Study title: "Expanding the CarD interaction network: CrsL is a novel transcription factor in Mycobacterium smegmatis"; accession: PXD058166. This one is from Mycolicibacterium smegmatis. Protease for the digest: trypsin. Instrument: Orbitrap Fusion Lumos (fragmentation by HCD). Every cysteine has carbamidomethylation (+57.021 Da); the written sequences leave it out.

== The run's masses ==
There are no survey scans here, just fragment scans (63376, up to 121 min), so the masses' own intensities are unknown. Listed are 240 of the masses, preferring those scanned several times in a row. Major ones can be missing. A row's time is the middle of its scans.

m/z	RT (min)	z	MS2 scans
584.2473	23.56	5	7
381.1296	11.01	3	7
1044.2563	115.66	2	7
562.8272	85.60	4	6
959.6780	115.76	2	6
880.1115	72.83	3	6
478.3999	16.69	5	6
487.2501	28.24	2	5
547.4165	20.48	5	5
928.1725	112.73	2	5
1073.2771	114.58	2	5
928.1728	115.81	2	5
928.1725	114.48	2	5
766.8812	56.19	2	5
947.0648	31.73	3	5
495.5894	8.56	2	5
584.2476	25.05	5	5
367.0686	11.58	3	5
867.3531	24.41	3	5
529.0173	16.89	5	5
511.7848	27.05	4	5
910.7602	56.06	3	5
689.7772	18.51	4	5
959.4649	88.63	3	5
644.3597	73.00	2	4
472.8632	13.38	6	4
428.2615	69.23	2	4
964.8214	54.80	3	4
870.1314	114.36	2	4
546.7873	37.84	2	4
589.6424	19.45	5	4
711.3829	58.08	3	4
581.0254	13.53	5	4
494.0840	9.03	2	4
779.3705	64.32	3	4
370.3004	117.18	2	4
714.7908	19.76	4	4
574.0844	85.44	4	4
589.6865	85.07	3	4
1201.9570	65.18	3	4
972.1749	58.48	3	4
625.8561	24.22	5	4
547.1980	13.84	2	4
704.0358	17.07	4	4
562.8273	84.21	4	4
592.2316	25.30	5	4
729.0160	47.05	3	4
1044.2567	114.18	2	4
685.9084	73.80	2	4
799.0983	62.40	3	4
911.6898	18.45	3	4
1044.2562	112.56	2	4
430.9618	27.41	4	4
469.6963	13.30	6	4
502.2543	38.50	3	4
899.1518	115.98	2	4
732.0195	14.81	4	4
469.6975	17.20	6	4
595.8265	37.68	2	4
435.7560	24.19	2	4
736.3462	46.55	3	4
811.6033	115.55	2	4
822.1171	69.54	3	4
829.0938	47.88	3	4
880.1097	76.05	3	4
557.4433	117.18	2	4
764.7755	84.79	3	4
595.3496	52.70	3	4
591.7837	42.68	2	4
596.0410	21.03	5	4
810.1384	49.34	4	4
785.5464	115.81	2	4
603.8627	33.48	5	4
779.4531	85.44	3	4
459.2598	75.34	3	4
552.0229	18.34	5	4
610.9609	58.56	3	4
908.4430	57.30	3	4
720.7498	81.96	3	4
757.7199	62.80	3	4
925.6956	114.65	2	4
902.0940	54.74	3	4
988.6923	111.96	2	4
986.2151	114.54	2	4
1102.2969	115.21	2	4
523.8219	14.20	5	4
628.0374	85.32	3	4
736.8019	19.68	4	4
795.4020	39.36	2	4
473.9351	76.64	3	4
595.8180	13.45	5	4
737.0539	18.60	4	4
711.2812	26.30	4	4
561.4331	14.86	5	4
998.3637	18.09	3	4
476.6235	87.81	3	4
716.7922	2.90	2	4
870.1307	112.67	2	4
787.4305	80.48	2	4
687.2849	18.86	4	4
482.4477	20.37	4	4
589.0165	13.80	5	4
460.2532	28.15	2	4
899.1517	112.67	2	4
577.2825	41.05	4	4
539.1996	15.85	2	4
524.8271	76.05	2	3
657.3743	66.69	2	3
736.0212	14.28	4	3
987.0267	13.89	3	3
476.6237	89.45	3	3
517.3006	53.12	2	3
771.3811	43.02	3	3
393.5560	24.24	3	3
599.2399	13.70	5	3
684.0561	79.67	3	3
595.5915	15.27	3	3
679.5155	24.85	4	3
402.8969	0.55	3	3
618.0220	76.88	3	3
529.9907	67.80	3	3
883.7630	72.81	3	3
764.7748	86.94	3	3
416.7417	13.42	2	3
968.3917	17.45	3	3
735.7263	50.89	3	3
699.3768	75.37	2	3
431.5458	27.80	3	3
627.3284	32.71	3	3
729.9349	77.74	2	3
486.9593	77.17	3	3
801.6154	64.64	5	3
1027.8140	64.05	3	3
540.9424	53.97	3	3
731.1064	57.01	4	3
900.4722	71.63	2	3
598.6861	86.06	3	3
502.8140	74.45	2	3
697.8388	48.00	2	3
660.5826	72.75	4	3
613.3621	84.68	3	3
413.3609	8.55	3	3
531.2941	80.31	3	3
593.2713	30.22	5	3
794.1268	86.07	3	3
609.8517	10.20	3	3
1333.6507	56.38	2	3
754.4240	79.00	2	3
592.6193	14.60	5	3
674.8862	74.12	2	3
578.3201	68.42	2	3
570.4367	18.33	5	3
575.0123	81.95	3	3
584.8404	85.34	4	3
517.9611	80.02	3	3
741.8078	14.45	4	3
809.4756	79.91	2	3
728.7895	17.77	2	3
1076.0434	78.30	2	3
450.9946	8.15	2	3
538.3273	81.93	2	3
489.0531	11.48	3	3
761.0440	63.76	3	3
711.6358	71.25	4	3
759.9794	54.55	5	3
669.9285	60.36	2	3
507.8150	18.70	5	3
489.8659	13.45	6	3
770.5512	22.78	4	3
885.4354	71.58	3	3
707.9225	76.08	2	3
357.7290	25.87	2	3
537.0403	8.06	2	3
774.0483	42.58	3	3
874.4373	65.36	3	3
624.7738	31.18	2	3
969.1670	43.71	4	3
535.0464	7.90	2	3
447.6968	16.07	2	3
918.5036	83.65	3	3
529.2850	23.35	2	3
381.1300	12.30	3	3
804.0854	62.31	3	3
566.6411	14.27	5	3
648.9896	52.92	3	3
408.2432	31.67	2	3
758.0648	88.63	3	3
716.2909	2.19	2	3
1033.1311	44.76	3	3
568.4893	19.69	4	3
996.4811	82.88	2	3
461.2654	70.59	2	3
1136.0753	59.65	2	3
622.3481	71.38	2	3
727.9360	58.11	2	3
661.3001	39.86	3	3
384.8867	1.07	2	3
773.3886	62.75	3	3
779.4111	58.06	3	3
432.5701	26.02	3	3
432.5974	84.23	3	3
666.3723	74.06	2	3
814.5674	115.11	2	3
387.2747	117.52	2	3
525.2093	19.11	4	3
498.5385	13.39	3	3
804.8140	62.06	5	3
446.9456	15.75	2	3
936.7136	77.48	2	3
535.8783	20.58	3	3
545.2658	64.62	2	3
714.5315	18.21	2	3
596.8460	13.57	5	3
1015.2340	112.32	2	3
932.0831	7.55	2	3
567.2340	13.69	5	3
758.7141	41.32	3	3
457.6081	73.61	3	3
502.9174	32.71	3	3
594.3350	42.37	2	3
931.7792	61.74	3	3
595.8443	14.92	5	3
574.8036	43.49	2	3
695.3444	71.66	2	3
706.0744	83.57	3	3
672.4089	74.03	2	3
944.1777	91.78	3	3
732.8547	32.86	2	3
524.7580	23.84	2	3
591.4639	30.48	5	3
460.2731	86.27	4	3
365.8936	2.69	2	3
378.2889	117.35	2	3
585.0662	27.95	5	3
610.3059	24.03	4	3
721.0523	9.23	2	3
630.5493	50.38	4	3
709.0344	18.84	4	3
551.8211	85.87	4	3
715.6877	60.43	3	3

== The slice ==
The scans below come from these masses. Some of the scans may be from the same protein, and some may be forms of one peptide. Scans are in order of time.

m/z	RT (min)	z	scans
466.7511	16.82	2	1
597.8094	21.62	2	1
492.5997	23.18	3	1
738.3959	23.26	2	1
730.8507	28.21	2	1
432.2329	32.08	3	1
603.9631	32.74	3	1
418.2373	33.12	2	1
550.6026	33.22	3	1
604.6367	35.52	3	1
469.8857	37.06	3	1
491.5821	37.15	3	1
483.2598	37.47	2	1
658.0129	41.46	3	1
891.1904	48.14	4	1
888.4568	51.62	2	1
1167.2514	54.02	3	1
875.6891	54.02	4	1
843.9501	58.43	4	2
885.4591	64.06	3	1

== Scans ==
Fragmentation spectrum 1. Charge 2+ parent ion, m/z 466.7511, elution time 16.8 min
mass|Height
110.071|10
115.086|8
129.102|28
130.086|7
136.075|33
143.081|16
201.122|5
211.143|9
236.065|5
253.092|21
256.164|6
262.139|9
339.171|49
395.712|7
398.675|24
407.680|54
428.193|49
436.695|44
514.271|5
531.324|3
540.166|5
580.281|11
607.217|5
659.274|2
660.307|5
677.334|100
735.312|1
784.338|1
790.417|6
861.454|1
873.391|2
Fragment assignments: 115.086 -> a2, 136.075 -> immonium Y, 143.081 -> b2, 211.143 -> internal LP, 256.164 -> b3, 339.171 -> y5^2, 395.712 -> y6^2, 580.281 -> y4, 660.307 -> y5-NH3, 677.334 -> y5, 790.417 -> y6, 861.454 -> y7
Rank 1: AALPNRQY [confident]
From: ABC transporter periplasmic-binding protein YtfQ (MSMEG_1712, A0QT50)

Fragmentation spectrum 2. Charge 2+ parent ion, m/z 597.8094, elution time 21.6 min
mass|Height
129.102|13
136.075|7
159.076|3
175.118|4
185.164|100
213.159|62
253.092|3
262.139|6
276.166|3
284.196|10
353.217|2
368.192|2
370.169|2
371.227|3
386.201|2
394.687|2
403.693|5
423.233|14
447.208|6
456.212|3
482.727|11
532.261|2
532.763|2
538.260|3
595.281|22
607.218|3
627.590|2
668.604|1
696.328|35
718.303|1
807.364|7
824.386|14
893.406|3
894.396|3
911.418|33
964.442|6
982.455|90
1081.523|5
Fragment assignments: 159.076 -> internal AS, 175.118 -> y1, 185.164 -> a2, 213.159 -> b2, 276.166 -> y2, 284.196 -> b3, 353.217 -> b4-H2O, 371.227 -> b4, 386.201 -> internal VASQ, 403.693 -> y7-H2O^2, 423.233 -> y3, 447.208 -> y8-H2O^2, 456.212 -> y8^2, 482.727 -> y9-H2O^2, 532.261 -> y10-H2O^2, 532.763 -> y10-H2O^2 iso1, 538.260 -> y4, 595.281 -> y5, 696.328 -> y6, 807.364 -> y7-NH3, 824.386 -> y7, 893.406 -> y8-H2O, 894.396 -> y8-NH3, 911.418 -> y8, 964.442 -> y9-H2O, 982.455 -> y9, 1081.523 -> y10
Rank 1: IVASQTGDFTR [confident]
From: ABC transporter periplasmic-binding protein YtfQ (MSMEG_1712, A0QT50)

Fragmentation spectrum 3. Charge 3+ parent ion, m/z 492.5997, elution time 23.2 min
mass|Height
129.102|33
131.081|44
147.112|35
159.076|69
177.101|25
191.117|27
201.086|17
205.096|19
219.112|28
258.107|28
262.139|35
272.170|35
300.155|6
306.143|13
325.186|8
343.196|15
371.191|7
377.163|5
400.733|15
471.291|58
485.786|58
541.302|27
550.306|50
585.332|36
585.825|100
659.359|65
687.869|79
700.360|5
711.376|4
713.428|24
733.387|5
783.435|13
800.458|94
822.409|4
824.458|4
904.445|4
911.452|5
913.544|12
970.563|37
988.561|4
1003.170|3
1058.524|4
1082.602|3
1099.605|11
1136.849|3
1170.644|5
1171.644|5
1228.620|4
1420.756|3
Fragment assignments: 129.102 -> y1-H2O, 131.081 -> a2, 147.112 -> y1, 159.076 -> b2, 177.101 -> internal GF-CO, 191.117 -> internal FA-CO, 201.086 -> internal AE, 205.096 -> internal GF, 219.112 -> internal FA, 258.107 -> internal AEG, 300.155 -> internal EGI, 306.143 -> b3, 325.186 -> internal PNL, 371.191 -> internal AEGI, 400.733 -> y7^2, 471.291 -> y4, 485.786 -> y9^2, 541.302 -> y10-H2O^2, 550.306 -> y10^2, 585.332 -> y5, 585.825 -> y11^2, 659.359 -> y12^2, 687.869 -> y13^2, 713.428 -> y6, 783.435 -> y7-NH3, 800.458 -> y7, 913.544 -> y8, 970.563 -> y9, 1099.605 -> y10, 1170.644 -> y11, 1171.644 -> y11 iso1
Rank 1: TGFAEGISKNPNLK [confident]
From: ABC transporter periplasmic-binding protein YtfQ (MSMEG_1712, A0QT50)

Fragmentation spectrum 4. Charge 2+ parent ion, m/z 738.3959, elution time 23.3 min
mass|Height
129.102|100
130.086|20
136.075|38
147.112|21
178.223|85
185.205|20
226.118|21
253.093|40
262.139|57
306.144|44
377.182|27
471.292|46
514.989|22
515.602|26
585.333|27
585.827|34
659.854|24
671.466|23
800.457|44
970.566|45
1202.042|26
The same neutral mass as scan 3, in a different charge state and at about the same time. Shared peaks include scan 3's b3, y1, y4, y5, y7, y9 and y11^2.
Fragment assignments: 129.102 -> y1-H2O, 130.086 -> y1-NH3, 147.112 -> y1, 306.144 -> b3, 377.182 -> b4, 471.292 -> y4, 585.333 -> y5, 585.827 -> y11^2, 800.457 -> y7, 970.566 -> y9
Rank 1: TGFAEGISKNPNLK [confident]
From: ABC transporter periplasmic-binding protein YtfQ (MSMEG_1712, A0QT50)

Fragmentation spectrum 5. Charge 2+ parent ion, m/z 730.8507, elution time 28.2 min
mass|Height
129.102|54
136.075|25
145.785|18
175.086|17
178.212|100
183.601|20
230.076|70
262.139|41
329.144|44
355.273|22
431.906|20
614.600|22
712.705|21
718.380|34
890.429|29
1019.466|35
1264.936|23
Fragment assignments: 230.076 -> b2, 329.144 -> b3, 718.380 -> y8, 890.429 -> y10, 1019.466 -> y11
Rank 1: DNVLEGDTGASGVAR [probable]
From: Sulfatase (MSMEI_1248, I7G571)

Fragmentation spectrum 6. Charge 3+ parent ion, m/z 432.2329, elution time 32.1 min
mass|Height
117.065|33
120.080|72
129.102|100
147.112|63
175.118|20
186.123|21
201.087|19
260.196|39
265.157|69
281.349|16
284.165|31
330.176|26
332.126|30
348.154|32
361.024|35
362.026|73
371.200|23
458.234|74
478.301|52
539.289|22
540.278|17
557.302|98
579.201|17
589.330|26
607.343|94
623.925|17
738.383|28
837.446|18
Fragment assignments: 117.065 -> a2, 120.080 -> immonium F, 129.102 -> y1-H2O, 147.112 -> y1, 186.123 -> internal GK, 201.087 -> internal EA, 260.196 -> y2, 330.176 -> b4, 332.126 -> internal MEA, 348.154 -> internal EAF, 371.200 -> internal GGKQ, 458.234 -> b5, 478.301 -> y4, 539.289 -> b6-H2O, 540.278 -> b6-NH3, 557.302 -> b6, 589.330 -> y5-H2O, 607.343 -> y5, 738.383 -> y6, 837.446 -> y7
Rank 1: SGGKQVMEAFLK [confident]
From: ABC transporter periplasmic-binding protein YtfQ (MSMEG_1712, A0QT50)

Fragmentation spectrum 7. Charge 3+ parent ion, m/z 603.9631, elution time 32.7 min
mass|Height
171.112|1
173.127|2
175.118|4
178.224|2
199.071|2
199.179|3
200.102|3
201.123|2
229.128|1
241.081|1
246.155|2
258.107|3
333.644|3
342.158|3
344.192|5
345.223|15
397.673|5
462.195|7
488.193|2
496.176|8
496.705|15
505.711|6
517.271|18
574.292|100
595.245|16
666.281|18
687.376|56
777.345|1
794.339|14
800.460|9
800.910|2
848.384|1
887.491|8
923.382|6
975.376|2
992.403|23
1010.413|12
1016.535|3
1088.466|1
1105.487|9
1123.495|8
Fragment assignments: 171.112 -> internal AV, 173.127 -> internal SL-CO, 175.118 -> y1, 200.102 -> internal AQ, 201.123 -> internal SL, 229.128 -> y2-NH3, 246.155 -> y2, 258.107 -> internal QE, 333.644 -> b7^2, 344.192 -> y7^2, 345.223 -> y3, 397.673 -> b8^2, 462.195 -> b9^2, 496.176 -> b5, 496.705 -> b10-H2O^2, 505.711 -> b10^2, 517.271 -> y5, 574.292 -> y6, 595.245 -> b6, 666.281 -> b7, 687.376 -> y7, 794.339 -> b8, 800.460 -> y8, 887.491 -> y9, 923.382 -> b9, 992.403 -> b10-H2O, 1010.413 -> b10, 1016.535 -> y10, 1105.487 -> b11-H2O, 1123.495 -> b11
Rank 1: DDHGAVAQESLIGGDVAR [confident]
From: Cytochrome bc1 complex cytochrome c subunit (qcrC, I7FPH1)

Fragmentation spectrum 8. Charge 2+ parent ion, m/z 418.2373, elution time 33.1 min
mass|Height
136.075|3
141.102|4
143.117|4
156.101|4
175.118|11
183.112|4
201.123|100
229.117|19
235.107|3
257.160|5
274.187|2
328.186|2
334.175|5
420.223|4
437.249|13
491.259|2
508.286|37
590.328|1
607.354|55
Fragment assignments: 136.075 -> immonium Y, 175.118 -> y1, 201.123 -> a2, 229.117 -> b2, 235.107 -> internal AY, 257.160 -> y2-NH3, 274.187 -> y2, 328.186 -> b3, 334.175 -> internal VAY, 420.223 -> y3-NH3, 437.249 -> y3, 491.259 -> y4-NH3, 508.286 -> y4, 590.328 -> y5-NH3, 607.354 -> y5
Rank 1: DIVAYVR [probable]
From: Cytochrome bc1 complex cytochrome c subunit (qcrC, I7FPH1)

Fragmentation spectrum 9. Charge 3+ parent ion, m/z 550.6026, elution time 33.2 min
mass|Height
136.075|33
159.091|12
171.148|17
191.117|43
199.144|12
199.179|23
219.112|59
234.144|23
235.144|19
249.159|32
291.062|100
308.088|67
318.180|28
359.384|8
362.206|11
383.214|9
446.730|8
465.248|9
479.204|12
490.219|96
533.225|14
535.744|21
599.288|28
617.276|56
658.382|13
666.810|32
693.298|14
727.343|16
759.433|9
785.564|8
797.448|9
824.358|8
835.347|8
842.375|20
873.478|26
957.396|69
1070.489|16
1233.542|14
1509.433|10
Fragment assignments: 136.075 -> immonium Y, 171.148 -> internal VV-CO, 191.117 -> a2, 199.144 -> internal VV, 219.112 -> b2, 318.180 -> b3, 362.206 -> internal VVY, 383.214 -> y3, 479.204 -> y8^2, 535.744 -> y9^2, 599.288 -> y5, 617.276 -> y10^2, 666.810 -> y11^2, 727.343 -> y6, 824.358 -> y7-H2O, 842.375 -> y7, 957.396 -> y8, 1070.489 -> y9, 1233.542 -> y10
Rank 1: FAVVYIDDQSEHAR [confident]
From: Sensor-like histidine kinase SenX3 (senX3, A0QR01)

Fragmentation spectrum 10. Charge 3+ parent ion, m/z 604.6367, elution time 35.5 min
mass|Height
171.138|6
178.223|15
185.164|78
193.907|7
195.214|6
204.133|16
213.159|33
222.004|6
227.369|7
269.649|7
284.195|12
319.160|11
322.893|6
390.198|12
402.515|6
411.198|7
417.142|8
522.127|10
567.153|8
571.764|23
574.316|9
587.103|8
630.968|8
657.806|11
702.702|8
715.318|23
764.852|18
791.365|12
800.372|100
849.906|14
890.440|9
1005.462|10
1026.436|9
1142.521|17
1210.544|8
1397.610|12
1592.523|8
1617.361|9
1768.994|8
Fragment assignments: 185.164 -> a2, 204.133 -> y2, 213.159 -> b2, 284.195 -> b3, 319.160 -> y3, 390.198 -> y4, 571.764 -> y11^2, 574.316 -> y6, 657.806 -> y13^2, 715.318 -> y14^2, 764.852 -> y15^2, 791.365 -> y16-H2O^2, 800.372 -> y16^2, 849.906 -> y17^2, 890.440 -> y9, 1005.462 -> y10, 1142.521 -> y11
Rank 1: IVAVDATHDGMQALADGK [confident]
From: ABC transporter periplasmic-binding protein YtfQ (MSMEG_1712, A0QT50)

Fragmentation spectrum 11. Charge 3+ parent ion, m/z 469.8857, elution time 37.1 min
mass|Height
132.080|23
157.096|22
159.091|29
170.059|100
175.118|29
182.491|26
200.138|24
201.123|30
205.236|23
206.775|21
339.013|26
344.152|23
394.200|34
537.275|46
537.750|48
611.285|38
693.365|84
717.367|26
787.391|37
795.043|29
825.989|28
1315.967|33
Fragment assignments: 159.091 -> immonium W, 175.118 -> y1, 537.275 -> y4, 537.750 -> y9^2, 611.285 -> y10^2, 693.365 -> y6
Rank 1: WFDEHGVNFTR [probable]
From: Sulfatase (MSMEI_1248, I7G571)

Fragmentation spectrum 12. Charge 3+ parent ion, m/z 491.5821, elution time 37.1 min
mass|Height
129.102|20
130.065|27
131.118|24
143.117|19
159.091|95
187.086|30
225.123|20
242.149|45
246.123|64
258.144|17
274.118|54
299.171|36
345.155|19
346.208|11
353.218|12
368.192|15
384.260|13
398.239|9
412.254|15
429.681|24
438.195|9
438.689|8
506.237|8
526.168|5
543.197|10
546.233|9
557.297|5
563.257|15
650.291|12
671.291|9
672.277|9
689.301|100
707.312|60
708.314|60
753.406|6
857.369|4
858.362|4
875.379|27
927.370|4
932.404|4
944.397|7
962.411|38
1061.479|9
Fragment assignments: no assignments
Rank 1: no peptide assigned

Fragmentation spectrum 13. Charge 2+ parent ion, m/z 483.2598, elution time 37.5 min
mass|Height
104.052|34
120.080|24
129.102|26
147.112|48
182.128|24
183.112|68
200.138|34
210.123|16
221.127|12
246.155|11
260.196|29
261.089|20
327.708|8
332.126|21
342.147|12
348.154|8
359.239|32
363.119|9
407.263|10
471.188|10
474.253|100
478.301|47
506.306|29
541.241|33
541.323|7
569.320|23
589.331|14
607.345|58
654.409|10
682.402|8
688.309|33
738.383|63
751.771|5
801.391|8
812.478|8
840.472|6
Compared with scan 6, the neutral mass is about 329.17 Da lighter. Recurring here: scan 6's y1, y2, y4, y5 and y6.
Fragment assignments: 104.052 -> immonium M, 120.080 -> immonium F, 129.102 -> y1-H2O, 147.112 -> y1, 200.138 -> a2, 210.123 -> b2-H2O, 260.196 -> y2, 261.089 -> internal ME, 332.126 -> internal MEA, 342.147 -> b3-NH3, 348.154 -> internal EAF, 407.263 -> y3, 471.188 -> b4-NH3, 474.253 -> prec-H2O^2, 478.301 -> y4, 541.241 -> b5-H2O, 589.331 -> y5-H2O, 607.345 -> y5, 688.309 -> b6-H2O, 738.383 -> y6, 801.391 -> b7-H2O
Rank 1: QVMEAFLK [confident]
From: ABC transporter periplasmic-binding protein YtfQ (MSMEG_1712, A0QT50)

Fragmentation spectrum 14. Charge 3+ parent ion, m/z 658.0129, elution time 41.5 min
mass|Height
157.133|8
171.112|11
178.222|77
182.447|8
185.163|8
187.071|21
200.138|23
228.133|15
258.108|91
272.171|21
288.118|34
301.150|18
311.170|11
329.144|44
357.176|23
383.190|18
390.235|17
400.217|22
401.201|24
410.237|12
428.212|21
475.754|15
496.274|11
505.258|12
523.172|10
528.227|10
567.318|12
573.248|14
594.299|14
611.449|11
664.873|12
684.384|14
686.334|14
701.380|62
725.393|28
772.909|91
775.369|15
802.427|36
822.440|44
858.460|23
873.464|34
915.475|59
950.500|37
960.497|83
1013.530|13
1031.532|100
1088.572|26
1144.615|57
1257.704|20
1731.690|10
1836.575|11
Fragment assignments: 171.112 -> internal AV, 187.071 -> internal AD, 258.108 -> b3, 288.118 -> internal SEA, 301.150 -> a4, 329.144 -> b4, 357.176 -> internal ADAV, 390.235 -> y3, 400.217 -> a5, 401.201 -> internal SEAL, 428.212 -> b5, 505.258 -> y4, 664.873 -> y13^2, 701.380 -> y6, 772.909 -> y15^2, 802.427 -> y7, 822.440 -> y16^2, 873.464 -> y8, 915.475 -> y18^2, 960.497 -> y9, 1013.530 -> y10-H2O, 1031.532 -> y10, 1144.615 -> y11, 1257.704 -> y12
Rank 1: AADAVSEALLASATPVDDKK [confident]
From: Chaperonin GroEL 1 (groEL1, A0QSS4)

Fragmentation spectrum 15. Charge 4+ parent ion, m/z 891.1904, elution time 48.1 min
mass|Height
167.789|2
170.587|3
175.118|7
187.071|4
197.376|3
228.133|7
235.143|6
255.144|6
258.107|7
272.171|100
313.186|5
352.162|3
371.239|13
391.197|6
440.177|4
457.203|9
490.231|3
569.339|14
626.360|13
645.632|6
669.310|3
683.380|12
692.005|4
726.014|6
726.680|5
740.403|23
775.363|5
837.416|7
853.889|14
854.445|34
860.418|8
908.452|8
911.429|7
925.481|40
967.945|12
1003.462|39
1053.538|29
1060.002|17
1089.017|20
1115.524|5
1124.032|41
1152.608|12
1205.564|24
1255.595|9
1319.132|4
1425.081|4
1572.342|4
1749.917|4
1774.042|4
Fragment assignments: 175.118 -> y1, 187.071 -> b2, 228.133 -> y4-NH3^2, 255.144 -> y2-NH3, 258.107 -> b3, 272.171 -> y2, 313.186 -> internal PSK, 371.239 -> y3, 391.197 -> internal YVQ, 440.177 -> b5-NH3, 457.203 -> b5, 569.339 -> y5, 626.360 -> y6, 645.632 -> b18^3, 669.310 -> b19^3, 683.380 -> y7, 726.014 -> b21^3, 740.403 -> y8, 837.416 -> y9-NH3, 853.889 -> b16^2, 854.445 -> y9, 908.452 -> y10-NH3, 925.481 -> y10, 967.945 -> b18^2, 1003.462 -> b19^2, 1053.538 -> y11, 1060.002 -> b20^2, 1115.524 -> b22-NH3^2, 1124.032 -> b22^2, 1152.608 -> y12, 1205.564 -> b23^2, 1319.132 -> b25^2
Rank 1: GEAQAPSKPPHFDESQIDALGAYVQANGGGPTVPR [confident]
From: Cytochrome bc1 complex cytochrome c subunit (qcrC, I7FPH1)

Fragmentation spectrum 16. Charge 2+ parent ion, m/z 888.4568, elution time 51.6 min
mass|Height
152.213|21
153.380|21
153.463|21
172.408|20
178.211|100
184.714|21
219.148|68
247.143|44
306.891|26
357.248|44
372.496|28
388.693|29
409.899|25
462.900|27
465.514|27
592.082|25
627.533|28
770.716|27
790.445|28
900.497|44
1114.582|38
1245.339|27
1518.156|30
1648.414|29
Fragment assignments: 219.148 -> a2, 247.143 -> b2, 357.248 -> y3, 900.497 -> y8, 1114.582 -> y10
Rank 1: VFETGQDVEVDLSPLK [probable]
From: Sensor-like histidine kinase SenX3 (senX3, A0QR01)

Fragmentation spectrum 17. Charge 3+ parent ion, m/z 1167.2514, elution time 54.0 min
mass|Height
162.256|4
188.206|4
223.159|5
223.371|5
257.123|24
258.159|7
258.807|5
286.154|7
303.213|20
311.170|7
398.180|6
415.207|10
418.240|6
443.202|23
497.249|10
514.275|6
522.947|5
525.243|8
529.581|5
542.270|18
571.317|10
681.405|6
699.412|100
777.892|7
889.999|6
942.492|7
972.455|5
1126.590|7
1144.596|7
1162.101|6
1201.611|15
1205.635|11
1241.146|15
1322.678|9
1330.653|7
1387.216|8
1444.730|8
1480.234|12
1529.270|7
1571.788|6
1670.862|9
Fragment assignments: 257.123 -> b3, 258.159 -> internal WV-CO, 286.154 -> internal WV, 303.213 -> y2, 311.170 -> internal PVN, 415.207 -> a4, 418.240 -> y3, 443.202 -> b4, 514.275 -> a5, 525.243 -> b5-NH3, 542.270 -> b5, 681.405 -> y6-H2O, 699.412 -> y6, 777.892 -> y15-NH3^2, 942.492 -> y9, 1126.590 -> y22^2, 1144.596 -> y11, 1162.101 -> y23^2, 1201.611 -> y12, 1205.635 -> y24^2, 1241.146 -> y25^2, 1322.678 -> y26^2, 1330.653 -> y13, 1529.270 -> y30^2, 1571.788 -> y15, 1670.862 -> y16
Rank 1: AGQWVADQYASATGPVNIVQLEGTTGADPAIDRK [confident]
From: ABC transporter periplasmic-binding protein YtfQ (MSMEG_1712, A0QT50)

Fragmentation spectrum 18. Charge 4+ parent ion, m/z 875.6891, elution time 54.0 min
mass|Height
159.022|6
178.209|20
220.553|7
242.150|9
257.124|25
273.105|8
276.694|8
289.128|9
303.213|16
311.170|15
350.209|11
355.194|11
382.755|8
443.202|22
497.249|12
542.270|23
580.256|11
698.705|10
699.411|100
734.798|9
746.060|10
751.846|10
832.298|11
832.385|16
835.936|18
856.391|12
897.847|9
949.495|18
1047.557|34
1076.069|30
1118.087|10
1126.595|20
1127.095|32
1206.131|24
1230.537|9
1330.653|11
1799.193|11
The same neutral mass as scan 17, in a different charge state and at about the same time. The peaks in common include that scan's b3, b4, b5, y2, y6, y13 and y22^2.
Fragment assignments: 242.150 -> internal QL, 257.124 -> b3, 303.213 -> y2, 311.170 -> internal PVN, 350.209 -> y6^2, 355.194 -> internal TGPV, 443.202 -> b4, 542.270 -> b5, 698.705 -> y20^3, 699.411 -> y6, 835.936 -> y16^2, 856.391 -> b8, 949.495 -> y18^2, 1047.557 -> y20^2, 1076.069 -> y21^2, 1118.087 -> y22-NH3^2, 1126.595 -> y22^2, 1127.095 -> y22^2 iso1, 1230.537 -> b12-H2O, 1330.653 -> y13
Rank 1: AGQWVADQYASATGPVNIVQLEGTTGADPAIDRK [probable]
From: ABC transporter periplasmic-binding protein YtfQ (MSMEG_1712, A0QT50)

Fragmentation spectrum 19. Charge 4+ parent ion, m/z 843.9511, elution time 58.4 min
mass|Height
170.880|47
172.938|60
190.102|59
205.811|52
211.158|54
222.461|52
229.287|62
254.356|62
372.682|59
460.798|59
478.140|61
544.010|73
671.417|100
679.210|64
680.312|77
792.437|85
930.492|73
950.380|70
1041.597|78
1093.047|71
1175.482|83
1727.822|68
Fragment assignments: 671.417 -> y6, 792.437 -> y16^2, 930.492 -> y18^2, 1041.597 -> y10
Rank 1: VSELPKGQGFNAATLEFGDLVSAGVVDPAKVTR [possible]
From: Chaperonin GroEL 1 (groEL1, A0QSS4), if the peptide is right

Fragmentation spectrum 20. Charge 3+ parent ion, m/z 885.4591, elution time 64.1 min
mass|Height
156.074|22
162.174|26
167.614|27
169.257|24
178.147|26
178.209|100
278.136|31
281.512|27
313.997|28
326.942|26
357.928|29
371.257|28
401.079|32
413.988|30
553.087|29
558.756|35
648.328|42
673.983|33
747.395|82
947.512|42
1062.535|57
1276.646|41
Fragment assignments: 648.328 -> y6, 747.395 -> y7, 947.512 -> y9, 1062.535 -> y10
Rank 1: LQGAERLPDLDAVDVDSIVSEAVSR [possible]
From: Sensor-like histidine kinase SenX3 (senX3, A0QR01), if the peptide is right

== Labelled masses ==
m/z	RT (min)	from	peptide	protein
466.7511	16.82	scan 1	AALPNRQY	ABC transporter periplasmic-binding protein YtfQ (A0QT50)
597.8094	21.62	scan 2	IVASQTGDFTR	ABC transporter periplasmic-binding protein YtfQ (A0QT50)
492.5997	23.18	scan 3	TGFAEGISKNPNLK	ABC transporter periplasmic-binding protein YtfQ (A0QT50)
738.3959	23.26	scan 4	TGFAEGISKNPNLK	ABC transporter periplasmic-binding protein YtfQ (A0QT50)
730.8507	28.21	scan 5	DNVLEGDTGASGVAR	Sulfatase (I7G571)
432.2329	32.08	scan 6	SGGKQVMEAFLK	ABC transporter periplasmic-binding protein YtfQ (A0QT50)
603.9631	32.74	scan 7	DDHGAVAQESLIGGDVAR	qcrC
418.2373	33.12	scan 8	DIVAYVR	qcrC
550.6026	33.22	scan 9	FAVVYIDDQSEHAR	senX3
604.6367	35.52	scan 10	IVAVDATHDGMQALADGK	ABC transporter periplasmic-binding protein YtfQ (A0QT50)
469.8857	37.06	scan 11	WFDEHGVNFTR	Sulfatase (I7G571)
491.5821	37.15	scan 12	not assigned	-
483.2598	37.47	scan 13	QVMEAFLK	ABC transporter periplasmic-binding protein YtfQ (A0QT50)
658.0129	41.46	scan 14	AADAVSEALLASATPVDDKK	groEL1
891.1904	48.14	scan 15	GEAQAPSKPPHFDESQIDALGAYVQANGGGPTVPR	qcrC
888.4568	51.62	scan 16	VFETGQDVEVDLSPLK	senX3
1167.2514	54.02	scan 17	AGQWVADQYASATGPVNIVQLEGTTGADPAIDRK	ABC transporter periplasmic-binding protein YtfQ (A0QT50)
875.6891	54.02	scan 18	AGQWVADQYASATGPVNIVQLEGTTGADPAIDRK	ABC transporter periplasmic-binding protein YtfQ (A0QT50)
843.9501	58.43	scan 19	VSELPKGQGFNAATLEFGDLVSAGVVDPAKVTR (uncertain)	groEL1, if the peptide is right
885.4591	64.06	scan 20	LQGAERLPDLDAVDVDSIVSEAVSR (uncertain)	senX3, if the peptide is right

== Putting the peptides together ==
- Scans 1, 2, 3, 4, 6, 10, 13, 17 and 18: 7 peptides of ABC transporter periplasmic-binding protein YtfQ (MSMEG_1712, A0QT50). These scans cover residues 152-222, 258-275 and 321-328 of its 328 residues.
- Scans 5 and 11: 2 peptides of Sulfatase (MSMEI_1248, I7G571). These scans cover residues 39-49 and 434-448 of its 586 residues.
- Scans 7, 8 and 15: 3 peptides of Cytochrome bc1 complex cytochrome c subunit (qcrC, I7FPH1). These scans cover residues 127-179 and 244-250 of its 294 residues.
- Scans 9 and 16: 2 peptides of Sensor-like histidine kinase SenX3 (senX3, A0QR01). These scans cover residues 89-104 and 129-142 of its 384 residues. Scan 20 may belong here too.